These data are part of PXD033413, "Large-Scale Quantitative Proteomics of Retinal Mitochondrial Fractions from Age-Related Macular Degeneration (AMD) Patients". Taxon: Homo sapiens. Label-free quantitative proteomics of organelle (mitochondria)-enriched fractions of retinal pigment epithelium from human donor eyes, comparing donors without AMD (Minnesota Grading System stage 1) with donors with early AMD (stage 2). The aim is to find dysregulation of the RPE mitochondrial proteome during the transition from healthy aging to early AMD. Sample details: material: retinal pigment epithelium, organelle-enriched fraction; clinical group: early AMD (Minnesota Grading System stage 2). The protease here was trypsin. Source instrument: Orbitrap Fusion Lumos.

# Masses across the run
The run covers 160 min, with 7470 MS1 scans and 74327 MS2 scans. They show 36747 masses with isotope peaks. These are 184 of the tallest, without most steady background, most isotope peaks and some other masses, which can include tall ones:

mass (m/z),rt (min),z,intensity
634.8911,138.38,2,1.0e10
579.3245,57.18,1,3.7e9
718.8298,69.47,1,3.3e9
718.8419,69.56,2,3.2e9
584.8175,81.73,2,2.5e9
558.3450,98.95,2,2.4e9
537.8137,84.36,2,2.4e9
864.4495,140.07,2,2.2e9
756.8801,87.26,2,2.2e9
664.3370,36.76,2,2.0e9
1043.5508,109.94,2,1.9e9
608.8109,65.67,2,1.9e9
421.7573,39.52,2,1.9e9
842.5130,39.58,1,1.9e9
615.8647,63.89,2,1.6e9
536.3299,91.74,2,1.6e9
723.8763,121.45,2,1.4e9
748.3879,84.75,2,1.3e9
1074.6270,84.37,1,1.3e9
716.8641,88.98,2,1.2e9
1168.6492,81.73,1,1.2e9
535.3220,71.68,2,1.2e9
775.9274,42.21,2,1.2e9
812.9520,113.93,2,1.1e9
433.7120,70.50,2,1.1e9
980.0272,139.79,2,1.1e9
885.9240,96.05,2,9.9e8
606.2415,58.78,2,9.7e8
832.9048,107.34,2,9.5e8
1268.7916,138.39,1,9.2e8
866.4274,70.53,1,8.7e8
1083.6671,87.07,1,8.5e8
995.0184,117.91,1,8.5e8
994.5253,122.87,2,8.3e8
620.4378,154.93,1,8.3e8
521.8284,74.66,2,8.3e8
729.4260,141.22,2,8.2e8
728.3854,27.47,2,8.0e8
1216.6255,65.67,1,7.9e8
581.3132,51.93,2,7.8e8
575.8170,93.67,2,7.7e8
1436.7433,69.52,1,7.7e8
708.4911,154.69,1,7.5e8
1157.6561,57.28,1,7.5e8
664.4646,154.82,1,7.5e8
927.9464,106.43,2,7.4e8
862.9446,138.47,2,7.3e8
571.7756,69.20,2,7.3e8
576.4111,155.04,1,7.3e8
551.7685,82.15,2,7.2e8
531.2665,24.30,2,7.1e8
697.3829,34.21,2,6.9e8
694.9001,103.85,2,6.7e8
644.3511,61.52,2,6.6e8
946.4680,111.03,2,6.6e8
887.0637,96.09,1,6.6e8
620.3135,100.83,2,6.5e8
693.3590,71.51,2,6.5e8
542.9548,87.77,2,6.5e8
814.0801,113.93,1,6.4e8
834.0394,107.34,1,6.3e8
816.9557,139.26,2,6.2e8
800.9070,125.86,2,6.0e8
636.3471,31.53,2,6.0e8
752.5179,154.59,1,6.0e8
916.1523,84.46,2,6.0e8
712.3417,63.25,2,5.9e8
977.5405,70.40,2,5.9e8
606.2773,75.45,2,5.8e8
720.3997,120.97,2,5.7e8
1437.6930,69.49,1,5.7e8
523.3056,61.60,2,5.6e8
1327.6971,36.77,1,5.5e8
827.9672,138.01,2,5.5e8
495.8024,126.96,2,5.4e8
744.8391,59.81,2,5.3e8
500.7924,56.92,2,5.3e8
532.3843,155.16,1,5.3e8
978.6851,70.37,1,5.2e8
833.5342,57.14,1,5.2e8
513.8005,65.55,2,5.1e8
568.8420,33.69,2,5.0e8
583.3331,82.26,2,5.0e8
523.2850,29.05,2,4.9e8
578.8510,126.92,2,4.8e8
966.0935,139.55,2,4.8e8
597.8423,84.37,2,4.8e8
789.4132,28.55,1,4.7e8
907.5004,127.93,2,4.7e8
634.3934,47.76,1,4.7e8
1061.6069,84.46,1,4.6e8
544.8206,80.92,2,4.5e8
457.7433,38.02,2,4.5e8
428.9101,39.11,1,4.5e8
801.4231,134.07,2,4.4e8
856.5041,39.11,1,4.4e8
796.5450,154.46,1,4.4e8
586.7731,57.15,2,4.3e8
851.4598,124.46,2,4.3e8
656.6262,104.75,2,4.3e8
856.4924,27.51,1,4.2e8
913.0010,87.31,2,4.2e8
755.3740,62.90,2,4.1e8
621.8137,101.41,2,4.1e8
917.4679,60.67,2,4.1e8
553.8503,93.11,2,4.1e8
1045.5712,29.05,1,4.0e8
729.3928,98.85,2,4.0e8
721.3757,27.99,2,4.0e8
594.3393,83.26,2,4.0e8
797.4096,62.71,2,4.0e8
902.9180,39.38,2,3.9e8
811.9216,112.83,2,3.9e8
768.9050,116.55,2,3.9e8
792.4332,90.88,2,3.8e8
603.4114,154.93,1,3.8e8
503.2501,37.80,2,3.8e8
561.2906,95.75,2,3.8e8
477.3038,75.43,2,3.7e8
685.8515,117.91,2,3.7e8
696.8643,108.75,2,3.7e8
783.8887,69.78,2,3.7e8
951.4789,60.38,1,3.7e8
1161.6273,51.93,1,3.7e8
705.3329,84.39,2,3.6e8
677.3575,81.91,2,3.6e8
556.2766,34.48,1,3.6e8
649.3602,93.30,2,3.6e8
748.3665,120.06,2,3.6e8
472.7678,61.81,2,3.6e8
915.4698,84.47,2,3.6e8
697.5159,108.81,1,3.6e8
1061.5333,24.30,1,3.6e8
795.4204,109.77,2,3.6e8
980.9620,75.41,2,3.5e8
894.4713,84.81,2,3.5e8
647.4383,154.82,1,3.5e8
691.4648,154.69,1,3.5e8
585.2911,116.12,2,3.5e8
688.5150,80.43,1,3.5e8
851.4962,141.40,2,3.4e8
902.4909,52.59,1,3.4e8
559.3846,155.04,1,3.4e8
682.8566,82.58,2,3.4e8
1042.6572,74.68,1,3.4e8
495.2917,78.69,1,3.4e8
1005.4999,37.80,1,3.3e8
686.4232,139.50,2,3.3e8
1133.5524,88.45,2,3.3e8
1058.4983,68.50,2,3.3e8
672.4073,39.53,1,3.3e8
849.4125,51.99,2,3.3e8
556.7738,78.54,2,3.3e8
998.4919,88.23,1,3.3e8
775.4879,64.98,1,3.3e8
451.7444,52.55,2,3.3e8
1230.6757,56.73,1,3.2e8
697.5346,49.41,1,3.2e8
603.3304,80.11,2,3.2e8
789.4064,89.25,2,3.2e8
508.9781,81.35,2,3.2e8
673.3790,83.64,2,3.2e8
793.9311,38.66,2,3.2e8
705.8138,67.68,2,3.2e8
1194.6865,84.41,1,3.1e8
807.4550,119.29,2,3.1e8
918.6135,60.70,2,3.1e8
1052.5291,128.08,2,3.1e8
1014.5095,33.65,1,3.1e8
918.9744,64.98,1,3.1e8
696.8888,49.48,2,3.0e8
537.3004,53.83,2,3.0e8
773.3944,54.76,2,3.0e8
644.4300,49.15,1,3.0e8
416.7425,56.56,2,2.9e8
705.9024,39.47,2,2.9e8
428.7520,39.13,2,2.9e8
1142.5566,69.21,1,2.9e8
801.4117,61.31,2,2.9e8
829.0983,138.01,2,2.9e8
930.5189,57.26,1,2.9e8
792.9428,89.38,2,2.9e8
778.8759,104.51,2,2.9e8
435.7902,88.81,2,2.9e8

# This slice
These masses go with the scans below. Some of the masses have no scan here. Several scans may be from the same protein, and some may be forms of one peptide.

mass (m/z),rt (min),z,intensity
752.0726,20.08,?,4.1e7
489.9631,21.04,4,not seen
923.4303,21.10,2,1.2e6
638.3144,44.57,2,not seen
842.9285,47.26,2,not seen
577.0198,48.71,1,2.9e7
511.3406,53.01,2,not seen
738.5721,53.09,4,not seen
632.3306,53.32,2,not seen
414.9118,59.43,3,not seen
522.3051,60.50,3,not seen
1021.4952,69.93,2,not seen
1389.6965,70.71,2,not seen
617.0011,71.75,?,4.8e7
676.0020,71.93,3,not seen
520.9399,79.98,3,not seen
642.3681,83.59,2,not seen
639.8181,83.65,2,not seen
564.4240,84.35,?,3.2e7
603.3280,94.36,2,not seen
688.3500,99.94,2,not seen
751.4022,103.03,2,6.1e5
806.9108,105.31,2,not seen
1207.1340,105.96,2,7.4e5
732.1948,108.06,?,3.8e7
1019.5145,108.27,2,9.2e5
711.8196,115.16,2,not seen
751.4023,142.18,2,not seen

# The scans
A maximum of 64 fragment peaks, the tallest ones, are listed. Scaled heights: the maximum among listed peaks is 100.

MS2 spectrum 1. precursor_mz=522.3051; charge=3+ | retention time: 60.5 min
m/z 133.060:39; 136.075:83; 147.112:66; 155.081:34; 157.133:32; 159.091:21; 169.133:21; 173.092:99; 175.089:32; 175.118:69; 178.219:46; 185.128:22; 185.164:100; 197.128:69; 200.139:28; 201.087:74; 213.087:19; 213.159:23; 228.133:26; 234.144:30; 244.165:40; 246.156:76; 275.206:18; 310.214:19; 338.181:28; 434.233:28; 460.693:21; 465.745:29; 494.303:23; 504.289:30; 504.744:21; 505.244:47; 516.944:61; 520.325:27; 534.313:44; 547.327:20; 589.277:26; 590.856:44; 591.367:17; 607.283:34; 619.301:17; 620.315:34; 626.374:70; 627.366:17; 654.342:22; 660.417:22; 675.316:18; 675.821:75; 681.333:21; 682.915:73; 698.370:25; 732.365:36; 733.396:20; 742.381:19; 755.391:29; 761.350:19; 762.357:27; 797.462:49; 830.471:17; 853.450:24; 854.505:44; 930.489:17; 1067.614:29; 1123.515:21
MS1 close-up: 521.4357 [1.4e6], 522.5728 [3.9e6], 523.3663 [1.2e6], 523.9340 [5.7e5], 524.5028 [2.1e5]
Proposed sequence: AEIAINVHLDTLKK
Confidence: 99%
Other candidates: none found
Identified fragments: 147.11 [y1], 275.21 [y2], 854.51 [y7], 1067.61 [y9], 534.31 [y9^2], 590.86 [y10^2], 626.37 [y11^2], 682.92 [y12^2], 201.09 [b2], 173.09 [a2]

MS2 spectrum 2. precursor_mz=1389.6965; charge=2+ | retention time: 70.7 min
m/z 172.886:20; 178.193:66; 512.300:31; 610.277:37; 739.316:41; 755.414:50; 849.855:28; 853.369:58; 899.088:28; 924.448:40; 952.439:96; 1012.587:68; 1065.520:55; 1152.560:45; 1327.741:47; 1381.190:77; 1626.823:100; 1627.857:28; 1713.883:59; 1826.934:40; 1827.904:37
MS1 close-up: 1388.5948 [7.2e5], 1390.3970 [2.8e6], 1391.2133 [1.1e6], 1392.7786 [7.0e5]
Proposed sequence: unassigned

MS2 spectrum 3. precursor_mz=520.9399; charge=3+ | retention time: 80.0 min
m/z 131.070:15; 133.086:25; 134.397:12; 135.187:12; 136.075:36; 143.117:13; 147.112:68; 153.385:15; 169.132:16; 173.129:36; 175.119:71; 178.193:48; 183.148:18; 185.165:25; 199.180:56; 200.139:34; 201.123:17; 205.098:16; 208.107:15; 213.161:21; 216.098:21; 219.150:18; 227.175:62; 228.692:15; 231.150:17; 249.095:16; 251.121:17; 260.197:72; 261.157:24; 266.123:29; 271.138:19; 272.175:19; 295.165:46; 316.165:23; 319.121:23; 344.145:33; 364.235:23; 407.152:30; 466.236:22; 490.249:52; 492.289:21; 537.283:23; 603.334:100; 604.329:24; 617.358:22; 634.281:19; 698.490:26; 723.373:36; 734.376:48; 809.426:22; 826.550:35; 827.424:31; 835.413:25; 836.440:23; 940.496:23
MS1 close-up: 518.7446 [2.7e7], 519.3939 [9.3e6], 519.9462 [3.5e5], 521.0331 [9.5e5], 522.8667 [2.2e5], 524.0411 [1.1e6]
Proposed sequence: LIHQFSTMIDDIK
Confidence: 99%
Other candidates: none found
Identified fragments: 147.11 [y1], 260.20 [y2], 490.25 [y4], 603.33 [y5], 734.38 [y6], 835.41 [y7], 227.18 [b2], 364.24 [b3], 492.29 [b4], 809.43 [b7-H2O], 199.18 [a2], 344.15 [IDD internal]

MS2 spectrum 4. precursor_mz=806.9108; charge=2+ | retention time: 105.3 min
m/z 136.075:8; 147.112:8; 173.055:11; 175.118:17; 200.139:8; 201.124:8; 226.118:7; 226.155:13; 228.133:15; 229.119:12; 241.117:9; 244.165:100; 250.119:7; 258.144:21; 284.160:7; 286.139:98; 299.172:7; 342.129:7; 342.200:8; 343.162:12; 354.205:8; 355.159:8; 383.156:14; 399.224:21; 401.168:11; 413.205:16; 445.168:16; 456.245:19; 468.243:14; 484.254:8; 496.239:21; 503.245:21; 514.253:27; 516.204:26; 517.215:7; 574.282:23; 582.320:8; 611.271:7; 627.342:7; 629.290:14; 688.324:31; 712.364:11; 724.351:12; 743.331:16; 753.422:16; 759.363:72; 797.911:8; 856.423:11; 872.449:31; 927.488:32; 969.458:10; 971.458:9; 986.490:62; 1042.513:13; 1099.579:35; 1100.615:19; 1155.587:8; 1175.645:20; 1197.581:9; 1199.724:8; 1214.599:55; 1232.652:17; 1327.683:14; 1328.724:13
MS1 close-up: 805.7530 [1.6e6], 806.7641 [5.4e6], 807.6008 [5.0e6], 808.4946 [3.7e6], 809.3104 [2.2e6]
Proposed sequence: DGLLDLNIANAGSDPK
Confidence: 99%
Other candidates: none found
Identified fragments: 147.11 [y1], 244.17 [y2], 503.25 [y5], 574.28 [y6], 688.32 [y7], 759.36 [y8], 872.45 [y9], 986.49 [y10], 1099.58 [y11], 1214.60 [y12], 1327.68 [y13], 173.06 [b2], 286.14 [b3], 399.22 [b4], 514.25 [b5], 226.16 [y2-H2O], 969.46 [y10-NH3], 1197.58 [y12-NH3], 496.24 [b5-H2O], 724.35 [b7-NH3], 258.14 [a3], 797.91 [precursor-H2O^2], 200.14 [LN-CO internal], 201.12 [LD-CO internal], 228.13 [LN internal], 229.12 [LD internal], 299.17 [NIA internal], 342.20 [LLD internal], 343.16 [DLN internal], 456.25 [LDLN internal]

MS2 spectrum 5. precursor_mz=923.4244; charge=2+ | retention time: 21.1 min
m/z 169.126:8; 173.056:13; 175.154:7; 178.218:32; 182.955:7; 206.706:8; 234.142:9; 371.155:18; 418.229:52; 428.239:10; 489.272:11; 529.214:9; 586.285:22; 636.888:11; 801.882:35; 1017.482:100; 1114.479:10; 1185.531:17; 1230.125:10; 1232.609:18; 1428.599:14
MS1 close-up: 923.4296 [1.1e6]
Proposed sequence: DGAPASDSKPGSSEAAPSSK
Confidence: 90%
Other candidates: none found
Identified fragments: 234.14 [y2], 418.23 [y4], 489.27 [y5], 1017.48 [y11], 1232.61 [y13], 801.88 [y17^2], 173.06 [b2], 1428.60 [b16], 371.16 [PASD internal], 586.29 [PASDSK internal]

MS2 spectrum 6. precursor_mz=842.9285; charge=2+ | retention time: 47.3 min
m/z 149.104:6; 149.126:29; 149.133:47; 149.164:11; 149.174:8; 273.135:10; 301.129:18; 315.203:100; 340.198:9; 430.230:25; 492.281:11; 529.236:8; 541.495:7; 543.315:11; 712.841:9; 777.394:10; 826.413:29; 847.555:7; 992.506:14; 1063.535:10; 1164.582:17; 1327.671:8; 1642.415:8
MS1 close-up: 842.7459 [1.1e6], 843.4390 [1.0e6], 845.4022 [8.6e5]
Proposed sequence: LSRYTAGSASPTPTFK picked at isotope +1
Confidence: 85%
Other candidates: none found
Identified fragments: 492.28 [y4], 992.51 [y10], 1063.54 [y11], 1164.58 [y12], 1327.67 [y13], 777.39 [y15-NH3^2], 340.20 [b3-NH3]

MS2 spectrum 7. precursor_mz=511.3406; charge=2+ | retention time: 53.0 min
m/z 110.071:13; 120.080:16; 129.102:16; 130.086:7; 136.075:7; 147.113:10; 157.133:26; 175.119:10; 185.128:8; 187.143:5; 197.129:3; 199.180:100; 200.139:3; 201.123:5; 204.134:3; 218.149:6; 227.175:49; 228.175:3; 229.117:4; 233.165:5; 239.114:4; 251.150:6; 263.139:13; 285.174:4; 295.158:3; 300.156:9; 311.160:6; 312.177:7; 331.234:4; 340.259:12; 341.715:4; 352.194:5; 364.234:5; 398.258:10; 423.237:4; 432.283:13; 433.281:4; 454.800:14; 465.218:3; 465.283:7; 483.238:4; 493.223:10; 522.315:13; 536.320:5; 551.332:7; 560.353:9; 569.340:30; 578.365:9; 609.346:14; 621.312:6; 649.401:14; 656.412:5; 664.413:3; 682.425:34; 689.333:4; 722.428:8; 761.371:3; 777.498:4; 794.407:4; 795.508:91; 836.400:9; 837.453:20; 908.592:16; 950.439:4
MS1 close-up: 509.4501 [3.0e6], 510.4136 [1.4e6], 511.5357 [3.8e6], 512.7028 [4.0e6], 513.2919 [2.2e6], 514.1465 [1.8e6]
Proposed sequence: IILIHTLAK
Confidence: 99%
Other candidates: none found
Identified fragments: 147.11 [y1], 218.15 [y2], 331.23 [y3], 432.28 [y4], 569.34 [y5], 285.17 [y5^2], 682.43 [y6], 341.72 [y6^2], 795.51 [y7], 398.26 [y7^2], 908.59 [y8], 454.80 [y8^2], 227.18 [b2], 340.26 [b3], 129.10 [y1-H2O], 130.09 [y1-NH3], 200.14 [y2-H2O], 201.12 [y2-NH3], 551.33 [y5-H2O], 664.41 [y6-H2O], 777.50 [y7-H2O], 199.18 [a2], 157.13 [LA-CO internal], 185.13 [LA internal], 239.11 [HT internal], 251.15 [IH internal], 364.23 [LIH internal], 423.24 [HTLA internal], 465.28 [LIHT internal], 110.07 [imm. H]

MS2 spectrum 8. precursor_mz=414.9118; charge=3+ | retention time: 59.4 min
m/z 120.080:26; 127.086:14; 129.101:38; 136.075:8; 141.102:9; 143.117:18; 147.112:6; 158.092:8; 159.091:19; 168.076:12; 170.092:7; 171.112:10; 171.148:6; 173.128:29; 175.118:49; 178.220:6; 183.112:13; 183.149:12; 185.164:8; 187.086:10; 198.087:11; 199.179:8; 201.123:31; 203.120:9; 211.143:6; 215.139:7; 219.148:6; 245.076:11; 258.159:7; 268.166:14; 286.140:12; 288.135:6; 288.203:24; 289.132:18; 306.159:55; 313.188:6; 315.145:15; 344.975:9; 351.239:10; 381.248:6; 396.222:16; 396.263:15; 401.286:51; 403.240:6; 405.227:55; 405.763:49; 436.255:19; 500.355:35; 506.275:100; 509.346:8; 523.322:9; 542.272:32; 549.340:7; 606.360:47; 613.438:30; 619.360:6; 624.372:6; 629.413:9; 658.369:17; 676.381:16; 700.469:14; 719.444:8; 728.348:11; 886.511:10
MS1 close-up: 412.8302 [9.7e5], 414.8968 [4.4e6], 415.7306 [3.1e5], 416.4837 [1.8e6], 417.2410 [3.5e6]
Proposed sequence: EVKPLGLTVMR
Confidence: 99%
Other candidates: none found
Identified fragments: 175.12 [y1], 306.16 [y2], 405.23 [y3], 203.12 [y3^2], 506.28 [y4], 619.36 [y5], 676.38 [y6], 886.51 [y8], 624.37 [b6], 158.09 [y1-NH3], 289.13 [y2-NH3], 658.37 [y6-H2O], 436.26 [b4-H2O], 549.34 [b5-H2O], 606.36 [b6-H2O], 719.44 [b7-H2O], 201.12 [a2], 143.12 [LG-CO internal], 171.11 [LG internal], 183.15 [PL-CO internal], 211.14 [PL internal], 215.14 [LT internal], 268.17 [PLG internal], 381.25 [PLGL internal], 396.26 [KPLG internal]

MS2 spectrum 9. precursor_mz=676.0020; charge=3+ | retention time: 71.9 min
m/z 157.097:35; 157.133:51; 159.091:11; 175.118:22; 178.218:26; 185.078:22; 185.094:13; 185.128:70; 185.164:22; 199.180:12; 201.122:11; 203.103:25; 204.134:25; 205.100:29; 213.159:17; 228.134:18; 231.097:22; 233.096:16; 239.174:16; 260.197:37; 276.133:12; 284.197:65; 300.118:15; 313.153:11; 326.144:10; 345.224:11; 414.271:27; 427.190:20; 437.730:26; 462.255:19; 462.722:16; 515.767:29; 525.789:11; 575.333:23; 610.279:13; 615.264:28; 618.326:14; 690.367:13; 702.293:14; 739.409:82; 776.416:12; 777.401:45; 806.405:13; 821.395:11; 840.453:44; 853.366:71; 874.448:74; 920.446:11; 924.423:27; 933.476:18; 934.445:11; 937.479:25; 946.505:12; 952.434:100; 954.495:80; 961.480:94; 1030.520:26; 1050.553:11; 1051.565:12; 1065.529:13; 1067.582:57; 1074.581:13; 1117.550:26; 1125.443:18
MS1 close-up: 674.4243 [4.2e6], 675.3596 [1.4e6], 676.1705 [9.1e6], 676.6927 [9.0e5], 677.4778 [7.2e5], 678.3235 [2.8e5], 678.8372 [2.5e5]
Proposed sequence: TEEIHENVISPSDLSDIK
Confidence: 99%
Other candidates: none found
Identified fragments: 260.20 [y2], 462.26 [y4], 575.33 [y5], 690.37 [y6], 777.40 [y7], 874.45 [y8], 437.73 [y8^2], 961.48 [y9], 1074.58 [y10], 231.10 [b2], 610.28 [b5], 853.37 [b7], 427.19 [b7^2], 952.43 [b8], 1065.53 [b9], 203.10 [a2], 300.12 [PSD internal], 615.26 [PSDLSD internal]

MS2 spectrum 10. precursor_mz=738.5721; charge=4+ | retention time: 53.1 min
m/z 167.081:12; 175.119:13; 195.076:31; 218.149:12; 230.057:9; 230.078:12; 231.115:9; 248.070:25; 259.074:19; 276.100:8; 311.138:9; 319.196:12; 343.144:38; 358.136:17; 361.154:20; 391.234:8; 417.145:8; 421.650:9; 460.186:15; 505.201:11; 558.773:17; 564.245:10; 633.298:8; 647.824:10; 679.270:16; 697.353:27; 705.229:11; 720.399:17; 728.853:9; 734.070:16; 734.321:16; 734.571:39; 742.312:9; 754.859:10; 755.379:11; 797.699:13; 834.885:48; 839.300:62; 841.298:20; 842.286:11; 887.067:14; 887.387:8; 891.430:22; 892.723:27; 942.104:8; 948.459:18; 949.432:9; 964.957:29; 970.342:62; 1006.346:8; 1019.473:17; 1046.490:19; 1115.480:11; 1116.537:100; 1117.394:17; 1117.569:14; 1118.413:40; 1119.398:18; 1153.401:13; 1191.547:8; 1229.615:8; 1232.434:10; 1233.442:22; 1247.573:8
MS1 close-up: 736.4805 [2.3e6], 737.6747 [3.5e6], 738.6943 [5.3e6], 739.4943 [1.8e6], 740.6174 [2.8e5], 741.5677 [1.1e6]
Proposed sequence: QM(+15.99)GTEC(+57.02)HYFIC(+57.02)DVGNREEVYQTAK
Confidence: 90%
Other candidates: none found
Identified fragments: 218.15 [y2], 319.20 [y3], 647.82 [y11^2], 697.35 [y12^2], 754.86 [y13^2], 834.89 [y14^2], 891.43 [y15^2], 964.96 [y16^2], 1046.49 [y17^2], 892.72 [y22^3], 276.10 [b2], 259.07 [b2-NH3], 417.15 [b4-NH3], 705.23 [b6-H2O], 842.29 [b7-H2O], 421.65 [b7-H2O^2], 1006.35 [b8-NH3], 1153.40 [b9-NH3], 734.07 [precursor-H2O^4], 734.32 [precursor-NH3^4], 734.57 [precursor-NH3^4 13C]
Likely co-fragmented peptide: GANDFMC(+57.02)DEMER, 2+, precursor 737.77. Ions: 175.12 [y1], 358.14 [b4], 505.20 [b5], 564.25 [y4], 679.27 [y5], 839.30 [y6], 970.34 [y7], 1232.43 [y9]

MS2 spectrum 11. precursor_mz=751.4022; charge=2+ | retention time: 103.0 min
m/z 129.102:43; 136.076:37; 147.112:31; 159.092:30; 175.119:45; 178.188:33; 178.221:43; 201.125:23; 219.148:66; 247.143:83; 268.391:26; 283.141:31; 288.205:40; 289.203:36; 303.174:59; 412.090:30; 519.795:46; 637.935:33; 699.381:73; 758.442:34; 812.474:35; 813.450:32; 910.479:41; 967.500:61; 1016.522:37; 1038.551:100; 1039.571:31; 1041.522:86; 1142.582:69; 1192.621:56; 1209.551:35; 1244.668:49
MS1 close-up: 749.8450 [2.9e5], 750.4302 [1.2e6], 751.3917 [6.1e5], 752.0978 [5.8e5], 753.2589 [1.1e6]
Proposed sequence: VFLTGGDLPALDGAR
Confidence: 99%
Other candidates: none found
Identified fragments: 175.12 [y1], 303.17 [y3], 699.38 [y7], 812.47 [y8], 1041.52 [y11], 1142.58 [y12], 247.14 [b2], 910.48 [y9-NH3], 967.50 [y10-NH3], 219.15 [a2]

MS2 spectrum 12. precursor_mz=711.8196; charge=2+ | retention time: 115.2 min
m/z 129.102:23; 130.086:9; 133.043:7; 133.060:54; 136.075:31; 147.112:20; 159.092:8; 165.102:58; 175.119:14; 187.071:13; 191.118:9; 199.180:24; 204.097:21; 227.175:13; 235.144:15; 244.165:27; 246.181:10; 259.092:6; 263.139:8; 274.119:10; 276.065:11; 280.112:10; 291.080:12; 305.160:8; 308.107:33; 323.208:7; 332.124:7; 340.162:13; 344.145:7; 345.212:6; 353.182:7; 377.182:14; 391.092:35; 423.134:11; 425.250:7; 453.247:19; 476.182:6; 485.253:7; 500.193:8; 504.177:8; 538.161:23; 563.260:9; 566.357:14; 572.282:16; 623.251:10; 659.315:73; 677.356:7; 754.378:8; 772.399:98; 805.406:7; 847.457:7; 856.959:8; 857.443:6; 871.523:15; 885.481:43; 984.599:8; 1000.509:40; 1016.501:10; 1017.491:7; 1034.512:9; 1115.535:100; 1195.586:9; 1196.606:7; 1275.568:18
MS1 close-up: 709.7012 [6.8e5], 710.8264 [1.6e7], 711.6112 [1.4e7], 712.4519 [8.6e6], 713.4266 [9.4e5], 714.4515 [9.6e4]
Proposed sequence: FC(+57.02)DDILSSYFR
Confidence: 99%
Other candidates: none found
Identified fragments: 175.12 [y1], 485.25 [y3], 572.28 [y4], 659.32 [y5], 772.40 [y6], 885.48 [y7], 1000.51 [y8], 1115.54 [y9], 1275.57 [y10], 308.11 [b2], 423.13 [b3], 538.16 [b4], 305.16 [y2-NH3], 280.11 [a2], 199.18 [IL-CO internal], 227.18 [IL internal], 276.07 [C(+57.02)D internal], 344.15 [DDI internal], 391.09 [C(+57.02)DD internal], 504.18 [C(+57.02)DDI internal], 133.04 [imm. C(cam)], 136.08 [imm. Y]

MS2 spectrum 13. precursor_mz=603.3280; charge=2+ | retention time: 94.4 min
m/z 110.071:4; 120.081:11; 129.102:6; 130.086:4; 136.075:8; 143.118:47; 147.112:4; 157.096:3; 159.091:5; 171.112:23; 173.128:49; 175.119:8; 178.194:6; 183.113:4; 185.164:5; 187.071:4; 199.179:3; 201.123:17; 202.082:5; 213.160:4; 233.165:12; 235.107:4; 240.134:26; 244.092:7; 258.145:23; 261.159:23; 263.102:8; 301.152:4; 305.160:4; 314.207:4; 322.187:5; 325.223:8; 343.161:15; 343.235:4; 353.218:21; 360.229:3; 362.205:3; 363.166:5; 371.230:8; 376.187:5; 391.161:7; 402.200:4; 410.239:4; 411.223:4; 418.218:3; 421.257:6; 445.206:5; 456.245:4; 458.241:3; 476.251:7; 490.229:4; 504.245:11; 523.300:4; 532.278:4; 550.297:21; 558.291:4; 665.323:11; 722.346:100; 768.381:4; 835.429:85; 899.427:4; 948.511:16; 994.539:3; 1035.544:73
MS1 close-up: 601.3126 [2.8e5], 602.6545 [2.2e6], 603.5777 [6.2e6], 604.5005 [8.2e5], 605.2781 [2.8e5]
Proposed sequence: AVSILGDEVFR
Confidence: 99%
Other candidates: none found
Identified fragments: 175.12 [y1], 322.19 [y2], 421.26 [y3], 550.30 [y4], 665.32 [y5], 722.35 [y6], 835.43 [y7], 418.22 [y7^2], 948.51 [y8], 1035.54 [y9], 171.11 [b2], 258.15 [b3], 371.23 [b4], 305.16 [y2-NH3], 240.13 [b3-H2O], 353.22 [b4-H2O], 143.12 [a2], 343.24 [a4], 173.13 [SI-CO internal], 183.11 [SI-H2O internal], 201.12 [SI internal], 314.21 [SIL internal], 376.19 [EVF internal], 120.08 [imm. F]

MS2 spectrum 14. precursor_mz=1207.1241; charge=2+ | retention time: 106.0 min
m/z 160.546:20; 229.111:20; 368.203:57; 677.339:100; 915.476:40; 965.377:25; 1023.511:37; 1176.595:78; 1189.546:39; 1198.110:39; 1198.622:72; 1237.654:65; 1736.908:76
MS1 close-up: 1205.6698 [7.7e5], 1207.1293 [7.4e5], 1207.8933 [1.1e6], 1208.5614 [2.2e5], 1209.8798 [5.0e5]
Proposed sequence: PNRPPDAVLTDTTSLNQAALYR
Confidence: 60%
Other candidates: none found
Identified fragments: 1237.65 [y11], 1736.91 [y16], 1023.51 [y19^2], 368.20 [b3], 677.34 [b6], 1176.60 [b11], 1198.11 [precursor-H2O^2], 1198.62 [precursor-NH3^2]

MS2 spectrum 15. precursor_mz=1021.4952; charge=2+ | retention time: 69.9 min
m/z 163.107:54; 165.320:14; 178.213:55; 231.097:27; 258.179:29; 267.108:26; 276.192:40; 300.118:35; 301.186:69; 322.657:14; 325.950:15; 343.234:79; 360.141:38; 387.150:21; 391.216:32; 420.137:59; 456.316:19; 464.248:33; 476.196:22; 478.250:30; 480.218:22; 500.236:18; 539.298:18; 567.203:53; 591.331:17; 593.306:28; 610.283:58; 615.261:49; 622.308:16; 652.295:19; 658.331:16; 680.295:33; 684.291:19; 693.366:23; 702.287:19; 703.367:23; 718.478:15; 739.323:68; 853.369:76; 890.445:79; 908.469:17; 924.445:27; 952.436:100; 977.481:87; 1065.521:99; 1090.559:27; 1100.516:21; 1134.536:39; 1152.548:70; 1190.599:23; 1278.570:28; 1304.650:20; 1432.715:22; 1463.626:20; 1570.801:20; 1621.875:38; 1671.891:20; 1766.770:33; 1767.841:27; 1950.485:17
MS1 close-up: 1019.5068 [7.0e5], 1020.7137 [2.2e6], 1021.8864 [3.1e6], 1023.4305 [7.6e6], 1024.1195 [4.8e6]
Proposed sequence: none found

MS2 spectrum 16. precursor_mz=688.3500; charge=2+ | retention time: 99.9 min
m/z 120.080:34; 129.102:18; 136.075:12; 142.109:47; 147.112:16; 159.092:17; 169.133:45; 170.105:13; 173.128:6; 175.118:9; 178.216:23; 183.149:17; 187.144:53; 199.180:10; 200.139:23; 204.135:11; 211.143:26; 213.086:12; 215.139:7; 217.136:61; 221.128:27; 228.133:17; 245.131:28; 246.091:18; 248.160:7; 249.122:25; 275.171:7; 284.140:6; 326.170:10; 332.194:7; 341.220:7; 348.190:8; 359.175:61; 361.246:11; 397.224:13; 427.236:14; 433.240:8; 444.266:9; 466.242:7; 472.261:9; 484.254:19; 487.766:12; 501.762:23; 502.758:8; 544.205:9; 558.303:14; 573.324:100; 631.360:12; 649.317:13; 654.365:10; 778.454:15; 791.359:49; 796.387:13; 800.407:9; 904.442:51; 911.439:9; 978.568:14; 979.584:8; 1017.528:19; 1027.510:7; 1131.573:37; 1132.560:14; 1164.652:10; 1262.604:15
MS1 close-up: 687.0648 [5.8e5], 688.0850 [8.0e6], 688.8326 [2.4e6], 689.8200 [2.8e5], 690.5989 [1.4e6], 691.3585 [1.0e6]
Proposed sequence: IMNLICDPDLTK
Confidence: 99%
Other candidates: none found
Identified fragments: 147.11 [y1], 248.16 [y2], 361.25 [y3], 573.32 [y5], 791.36 [y7], 904.44 [y8], 1017.53 [y9], 1131.57 [y10], 1262.60 [y11], 245.13 [b2], 359.18 [b3], 472.26 [b4], 129.10 [y1-H2O], 217.14 [a2], 444.27 [a4], 326.17 [PDL internal], 341.22 [NLI internal]

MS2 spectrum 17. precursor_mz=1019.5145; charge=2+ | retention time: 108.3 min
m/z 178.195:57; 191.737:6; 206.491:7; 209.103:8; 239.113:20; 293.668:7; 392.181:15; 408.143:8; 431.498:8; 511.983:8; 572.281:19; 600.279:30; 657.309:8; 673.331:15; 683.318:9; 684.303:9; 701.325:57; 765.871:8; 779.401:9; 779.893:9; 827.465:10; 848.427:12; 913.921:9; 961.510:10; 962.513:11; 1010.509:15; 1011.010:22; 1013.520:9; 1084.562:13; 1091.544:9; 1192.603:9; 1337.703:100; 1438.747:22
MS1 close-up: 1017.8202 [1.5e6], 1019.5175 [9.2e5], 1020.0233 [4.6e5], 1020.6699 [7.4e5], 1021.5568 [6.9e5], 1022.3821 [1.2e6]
Proposed sequence: YDIAHTPGVAADLSHIETK
Confidence: 90%
Other candidates: none found
Identified fragments: 827.47 [y7], 1013.52 [y9], 1084.56 [y10], 1337.70 [y13], 1438.75 [y14], 392.18 [b3], 600.28 [b5], 701.33 [b6], 779.40 [y15-H2O^2], 779.89 [y15-NH3^2], 683.32 [b6-H2O], 765.87 [b15-H2O^2], 572.28 [a5], 673.33 [a6], 1010.51 [precursor-H2O^2], 1011.01 [precursor-NH3^2], 209.10 [AH internal], 239.11 [HT internal]

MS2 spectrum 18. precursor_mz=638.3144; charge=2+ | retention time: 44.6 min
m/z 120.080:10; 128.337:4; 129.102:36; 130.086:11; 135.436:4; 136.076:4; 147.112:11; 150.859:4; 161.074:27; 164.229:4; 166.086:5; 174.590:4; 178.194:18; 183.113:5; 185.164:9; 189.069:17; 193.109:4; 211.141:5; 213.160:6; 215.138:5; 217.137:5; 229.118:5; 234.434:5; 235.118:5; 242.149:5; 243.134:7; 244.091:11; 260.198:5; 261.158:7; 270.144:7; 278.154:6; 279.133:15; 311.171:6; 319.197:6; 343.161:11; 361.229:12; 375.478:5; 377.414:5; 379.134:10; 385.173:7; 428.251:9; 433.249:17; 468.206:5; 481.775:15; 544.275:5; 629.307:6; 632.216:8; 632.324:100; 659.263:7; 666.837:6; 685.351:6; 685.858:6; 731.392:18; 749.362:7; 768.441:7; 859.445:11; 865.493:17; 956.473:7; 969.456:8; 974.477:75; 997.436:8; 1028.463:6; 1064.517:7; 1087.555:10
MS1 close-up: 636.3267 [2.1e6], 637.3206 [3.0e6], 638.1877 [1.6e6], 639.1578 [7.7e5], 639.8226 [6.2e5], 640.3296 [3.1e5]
Proposed sequence: GMLN(+0.98)GAVPSEATK
Confidence: 99%
Other candidates: none found
Identified fragments: 147.11 [y1], 319.20 [y3], 632.32 [y6], 731.39 [y7], 859.45 [y9], 974.48 [y10], 1087.56 [y11], 189.07 [b2], 1028.46 [b11], 129.10 [y1-H2O], 130.09 [y1-NH3], 956.47 [y10-H2O], 161.07 [a2], 629.31 [precursor-H2O^2], 229.12 [LN(+0.98) internal], 244.09 [N(+0.98)GA internal], 343.16 [N(+0.98)GAV internal], 385.17 [PSEA internal]

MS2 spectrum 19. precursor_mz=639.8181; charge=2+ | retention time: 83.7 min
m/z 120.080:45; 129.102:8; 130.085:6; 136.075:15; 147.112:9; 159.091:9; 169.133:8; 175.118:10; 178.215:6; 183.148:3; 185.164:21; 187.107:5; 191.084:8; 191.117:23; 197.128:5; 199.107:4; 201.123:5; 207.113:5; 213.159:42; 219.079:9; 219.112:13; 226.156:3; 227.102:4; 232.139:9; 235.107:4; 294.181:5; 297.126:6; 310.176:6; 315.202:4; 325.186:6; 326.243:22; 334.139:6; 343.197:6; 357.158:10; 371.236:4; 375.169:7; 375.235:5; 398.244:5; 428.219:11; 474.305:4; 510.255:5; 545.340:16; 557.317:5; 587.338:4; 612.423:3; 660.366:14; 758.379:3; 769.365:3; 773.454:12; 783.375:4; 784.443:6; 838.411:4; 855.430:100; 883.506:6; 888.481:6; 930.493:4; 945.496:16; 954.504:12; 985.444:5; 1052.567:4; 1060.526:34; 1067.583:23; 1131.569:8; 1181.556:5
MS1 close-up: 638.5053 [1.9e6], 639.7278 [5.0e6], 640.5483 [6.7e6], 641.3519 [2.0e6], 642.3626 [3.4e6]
Proposed sequence: FADGDLDAVLSR
Confidence: 99%
Other candidates: none found
Identified fragments: 175.12 [y1], 375.24 [y3], 474.31 [y4], 545.34 [y5], 660.37 [y6], 773.45 [y7], 888.48 [y8], 945.50 [y9], 1060.53 [y10], 1131.57 [y11], 219.11 [b2], 334.14 [b3], 191.12 [a2], 120.08 [imm. F]
Likely co-fragmented peptide: IVIVPSLNPDGR, 2+, precursor 640.37. Ions: 213.16 [b2], 232.14 [y2], 326.24 [b3], 758.38 [y7], 855.43 [y8], 954.50 [y9], 1067.58 [y10]

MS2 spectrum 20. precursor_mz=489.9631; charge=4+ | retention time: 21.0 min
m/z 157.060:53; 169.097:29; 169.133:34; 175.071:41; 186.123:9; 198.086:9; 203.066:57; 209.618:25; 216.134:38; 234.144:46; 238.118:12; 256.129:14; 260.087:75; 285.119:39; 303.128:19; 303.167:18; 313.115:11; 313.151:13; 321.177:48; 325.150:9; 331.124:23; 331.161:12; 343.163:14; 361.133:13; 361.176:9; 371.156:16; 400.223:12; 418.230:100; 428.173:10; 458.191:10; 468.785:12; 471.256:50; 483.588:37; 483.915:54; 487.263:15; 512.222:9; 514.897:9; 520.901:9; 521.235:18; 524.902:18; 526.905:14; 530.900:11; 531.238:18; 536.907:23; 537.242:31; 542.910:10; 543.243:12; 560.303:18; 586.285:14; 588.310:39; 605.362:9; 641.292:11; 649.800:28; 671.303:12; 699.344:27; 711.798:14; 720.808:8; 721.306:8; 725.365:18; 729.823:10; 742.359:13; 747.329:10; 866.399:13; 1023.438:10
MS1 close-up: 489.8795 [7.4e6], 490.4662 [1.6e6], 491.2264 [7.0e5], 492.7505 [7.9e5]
Proposed sequence: SDGAPASDSKPGSSEAAPSSK, carrying an aluminium ion in place of three protons (+23.958 Da) at an undetermined site
Confidence: 90%
Other candidates: none found
Identified fragments: 234.14 [y2], 321.18 [y3], 418.23 [y4], 209.62 [y4^2], 560.30 [y6], 729.82 [y15^2], 542.91 [y17^3], 203.07 [b2], 260.09 [b3], 331.12 [b4], 428.17 [b5], 216.13 [y2-H2O], 303.17 [y3-H2O], 400.22 [y4-H2O], 471.26 [y5-H2O], 1023.44 [y11-H2O], 512.22 [y11-H2O^2], 720.81 [y15-H2O^2], 721.31 [y15-NH3^2], 313.12 [b4-H2O], 175.07 [a2], 303.13 [a4], 169.10 [AP internal], 238.12 [PAS-H2O internal], 256.13 [PAS internal], 313.15 [DSK-H2O internal], 331.16 [DSK internal], 343.16 [APSS internal], 361.13 [ASDS internal], 371.16 [PASD internal], 586.29 [PASDSK internal], 543.24 [y17^3 13C]

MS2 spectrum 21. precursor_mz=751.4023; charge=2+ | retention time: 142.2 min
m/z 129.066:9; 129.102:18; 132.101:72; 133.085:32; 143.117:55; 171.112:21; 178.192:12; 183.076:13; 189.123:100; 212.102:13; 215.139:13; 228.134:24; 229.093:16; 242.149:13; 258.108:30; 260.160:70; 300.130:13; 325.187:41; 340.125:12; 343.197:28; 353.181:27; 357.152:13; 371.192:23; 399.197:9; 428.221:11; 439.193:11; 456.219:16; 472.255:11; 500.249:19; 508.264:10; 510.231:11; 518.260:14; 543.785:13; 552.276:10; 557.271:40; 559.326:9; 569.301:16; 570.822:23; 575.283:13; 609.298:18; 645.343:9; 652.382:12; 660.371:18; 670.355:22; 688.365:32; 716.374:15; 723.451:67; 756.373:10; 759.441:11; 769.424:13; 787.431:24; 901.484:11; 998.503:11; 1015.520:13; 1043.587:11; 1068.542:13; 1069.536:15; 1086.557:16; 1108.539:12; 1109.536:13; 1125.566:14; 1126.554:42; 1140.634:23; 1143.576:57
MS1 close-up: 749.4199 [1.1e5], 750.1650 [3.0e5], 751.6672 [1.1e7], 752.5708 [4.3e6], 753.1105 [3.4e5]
Proposed sequence: EAGLFGLVNNAGVAGI
Confidence: 99%
Other candidates: none found
Identified fragments: 132.10 [y1], 189.12 [y2], 260.16 [y3], 258.11 [b3], 371.19 [b4], 518.26 [b5], 575.28 [b6], 688.37 [b7], 787.43 [b8], 901.48 [b9], 1015.52 [b10], 1086.56 [b11], 1143.58 [b12], 171.11 [y2-H2O], 242.15 [y3-H2O], 183.08 [b2-H2O], 353.18 [b4-H2O], 500.25 [b5-H2O], 557.27 [b6-H2O], 670.36 [b7-H2O], 769.42 [b8-H2O], 1068.54 [b11-H2O], 1069.54 [b11-NH3], 1125.57 [b12-H2O], 1126.55 [b12-NH3], 343.20 [a4], 660.37 [a7], 759.44 [a8], 129.07 [AG internal], 228.13 [AGV internal], 229.09 [NN internal], 300.13 [NNA internal], 357.15 [NNAG internal], 399.20 [VNNA internal]

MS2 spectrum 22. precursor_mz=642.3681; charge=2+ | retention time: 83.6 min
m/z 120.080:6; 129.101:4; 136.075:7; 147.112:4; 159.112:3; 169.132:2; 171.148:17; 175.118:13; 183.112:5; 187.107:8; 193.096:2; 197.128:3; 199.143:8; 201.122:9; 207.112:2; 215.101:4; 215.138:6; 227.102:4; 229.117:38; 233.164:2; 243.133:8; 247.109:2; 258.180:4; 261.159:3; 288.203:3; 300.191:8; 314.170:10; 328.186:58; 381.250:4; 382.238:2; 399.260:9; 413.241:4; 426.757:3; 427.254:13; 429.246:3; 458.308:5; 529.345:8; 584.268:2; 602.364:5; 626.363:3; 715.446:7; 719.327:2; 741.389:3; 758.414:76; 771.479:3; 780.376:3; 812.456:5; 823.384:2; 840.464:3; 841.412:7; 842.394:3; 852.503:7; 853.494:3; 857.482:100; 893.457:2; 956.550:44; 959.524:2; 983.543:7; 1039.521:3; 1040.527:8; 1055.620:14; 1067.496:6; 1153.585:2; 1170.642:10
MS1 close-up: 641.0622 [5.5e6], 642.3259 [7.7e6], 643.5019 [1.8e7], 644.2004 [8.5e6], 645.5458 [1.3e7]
Proposed sequence: LDVKKNPVQDK
Confidence: 85%
Other candidates: none found
Identified fragments: 147.11 [y1], 956.55 [y8], 1055.62 [y9], 1170.64 [y10], 229.12 [b2], 328.19 [b3], 129.10 [y1-H2O], 201.12 [a2], 300.19 [a3]

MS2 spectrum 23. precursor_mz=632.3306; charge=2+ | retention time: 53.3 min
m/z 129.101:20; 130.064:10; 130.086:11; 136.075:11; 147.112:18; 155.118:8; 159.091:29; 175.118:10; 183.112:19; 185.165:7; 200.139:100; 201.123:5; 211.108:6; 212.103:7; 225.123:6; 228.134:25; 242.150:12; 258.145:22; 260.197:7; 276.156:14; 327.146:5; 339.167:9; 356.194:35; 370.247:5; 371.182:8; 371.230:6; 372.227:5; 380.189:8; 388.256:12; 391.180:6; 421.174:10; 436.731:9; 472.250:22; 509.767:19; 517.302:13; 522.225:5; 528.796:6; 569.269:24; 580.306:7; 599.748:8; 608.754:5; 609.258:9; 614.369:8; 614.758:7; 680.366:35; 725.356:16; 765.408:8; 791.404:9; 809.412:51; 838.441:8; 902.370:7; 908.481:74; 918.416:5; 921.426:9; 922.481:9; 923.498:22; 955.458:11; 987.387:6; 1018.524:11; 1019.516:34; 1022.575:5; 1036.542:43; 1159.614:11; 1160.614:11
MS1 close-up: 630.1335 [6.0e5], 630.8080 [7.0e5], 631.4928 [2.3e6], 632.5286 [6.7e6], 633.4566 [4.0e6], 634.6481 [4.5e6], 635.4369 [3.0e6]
Proposed sequence: NLQVEYEQLK
Confidence: 99%
Other candidates: none found
Identified fragments: 147.11 [y1], 260.20 [y2], 388.26 [y3], 517.30 [y4], 680.37 [y5], 809.41 [y6], 908.48 [y7], 1036.54 [y8], 228.13 [b2], 356.19 [b3], 129.10 [y1-H2O], 130.09 [y1-NH3], 370.25 [y3-H2O], 371.23 [y3-NH3], 791.40 [y6-H2O], 1018.52 [y8-H2O], 1019.52 [y8-NH3], 509.77 [y8-H2O^2], 211.11 [b2-NH3], 339.17 [b3-NH3], 200.14 [a2], 242.15 [LQ internal], 421.17 [YEQ internal], 136.08 [imm. Y]

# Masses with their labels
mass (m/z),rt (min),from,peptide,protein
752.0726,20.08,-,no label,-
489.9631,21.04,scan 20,SDGAPASDSKPGSSEAAPSSK + an aluminium ion in place of three protons (+23.958 Da) (site open),BASP1
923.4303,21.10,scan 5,DGAPASDSKPGSSEAAPSSK,BASP1
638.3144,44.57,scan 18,GMLN(+0.98)GAVPSEATK,a variant or close relative of SLC6A9
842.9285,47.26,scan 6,LSRYTAGSASPTPTFK picked at isotope +1,BLTP1
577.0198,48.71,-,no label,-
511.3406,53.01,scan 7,IILIHTLAK,ERMP1
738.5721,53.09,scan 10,QM(+15.99)GTEC(+57.02)HYFIC(+57.02)DVGNREEVYQTAK,DHRS3
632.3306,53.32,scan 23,NLQVEYEQLK,UTRN
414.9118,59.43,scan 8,EVKPLGLTVMR,PHYH
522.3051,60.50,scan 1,AEIAINVHLDTLKK,CNGA1 (or a close relative)
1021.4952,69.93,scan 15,no label,-
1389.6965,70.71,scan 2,no label,-
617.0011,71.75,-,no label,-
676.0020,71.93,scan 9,TEEIHENVISPSDLSDIK,LRPAP1
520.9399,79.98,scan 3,LIHQFSTMIDDIK,BLTP1
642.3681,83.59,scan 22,LDVKKNPVQDK,VPS13C
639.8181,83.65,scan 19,FADGDLDAVLSR,ALDH1L1
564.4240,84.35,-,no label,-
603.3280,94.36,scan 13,AVSILGDEVFR,VPS13C
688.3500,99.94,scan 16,IMNLICDPDLTK,RDH5
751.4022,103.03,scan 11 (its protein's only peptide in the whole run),VFLTGGDLPALDGAR,GABBR1 (rests on one peptide)
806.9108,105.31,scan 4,DGLLDLNIANAGSDPK,CNGA1
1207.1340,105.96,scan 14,PNRPPDAVLTDTTSLNQAALYR (uncertain),"HSD17B4, if the peptide is right"
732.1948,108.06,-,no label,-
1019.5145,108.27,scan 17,YDIAHTPGVAADLSHIETK,MDH2
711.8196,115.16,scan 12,FC(+57.02)DDILSSYFR,MTX3
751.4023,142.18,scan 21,EAGLFGLVNNAGVAGI,RDH5

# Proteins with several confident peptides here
- Scans 1 and 4: 2 peptides of Cyclic nucleotide-gated channel alpha-1 (CNGA1, P29973). These scans cover residues 459-472 and 602-617 of its 686 residues. 1 of the peptides could also come from a close relative.
- Scans 3 and 6: 2 peptides of Bridge-like lipid transfer protein family member 1 (BLTP1, Q2LD37). These scans cover residues 2574-2586 and 2594-2609 of its 5005 residues.
- Scans 5 and 20: 2 peptides of Brain acid soluble protein 1 (BASP1, P80723). These scans cover residues 164-184 of its 227 residues.
- Scans 13 and 22: 2 peptides of Intermembrane lipid transfer protein VPS13C (VPS13C, Q709C8). These scans cover residues 1661-1671 and 2353-2363 of its 3753 residues.
- Scans 16 and 21: 2 peptides of Retinol dehydrogenase 5 (RDH5, Q92781). These scans cover residues 102-117 and 252-263 of its 318 residues.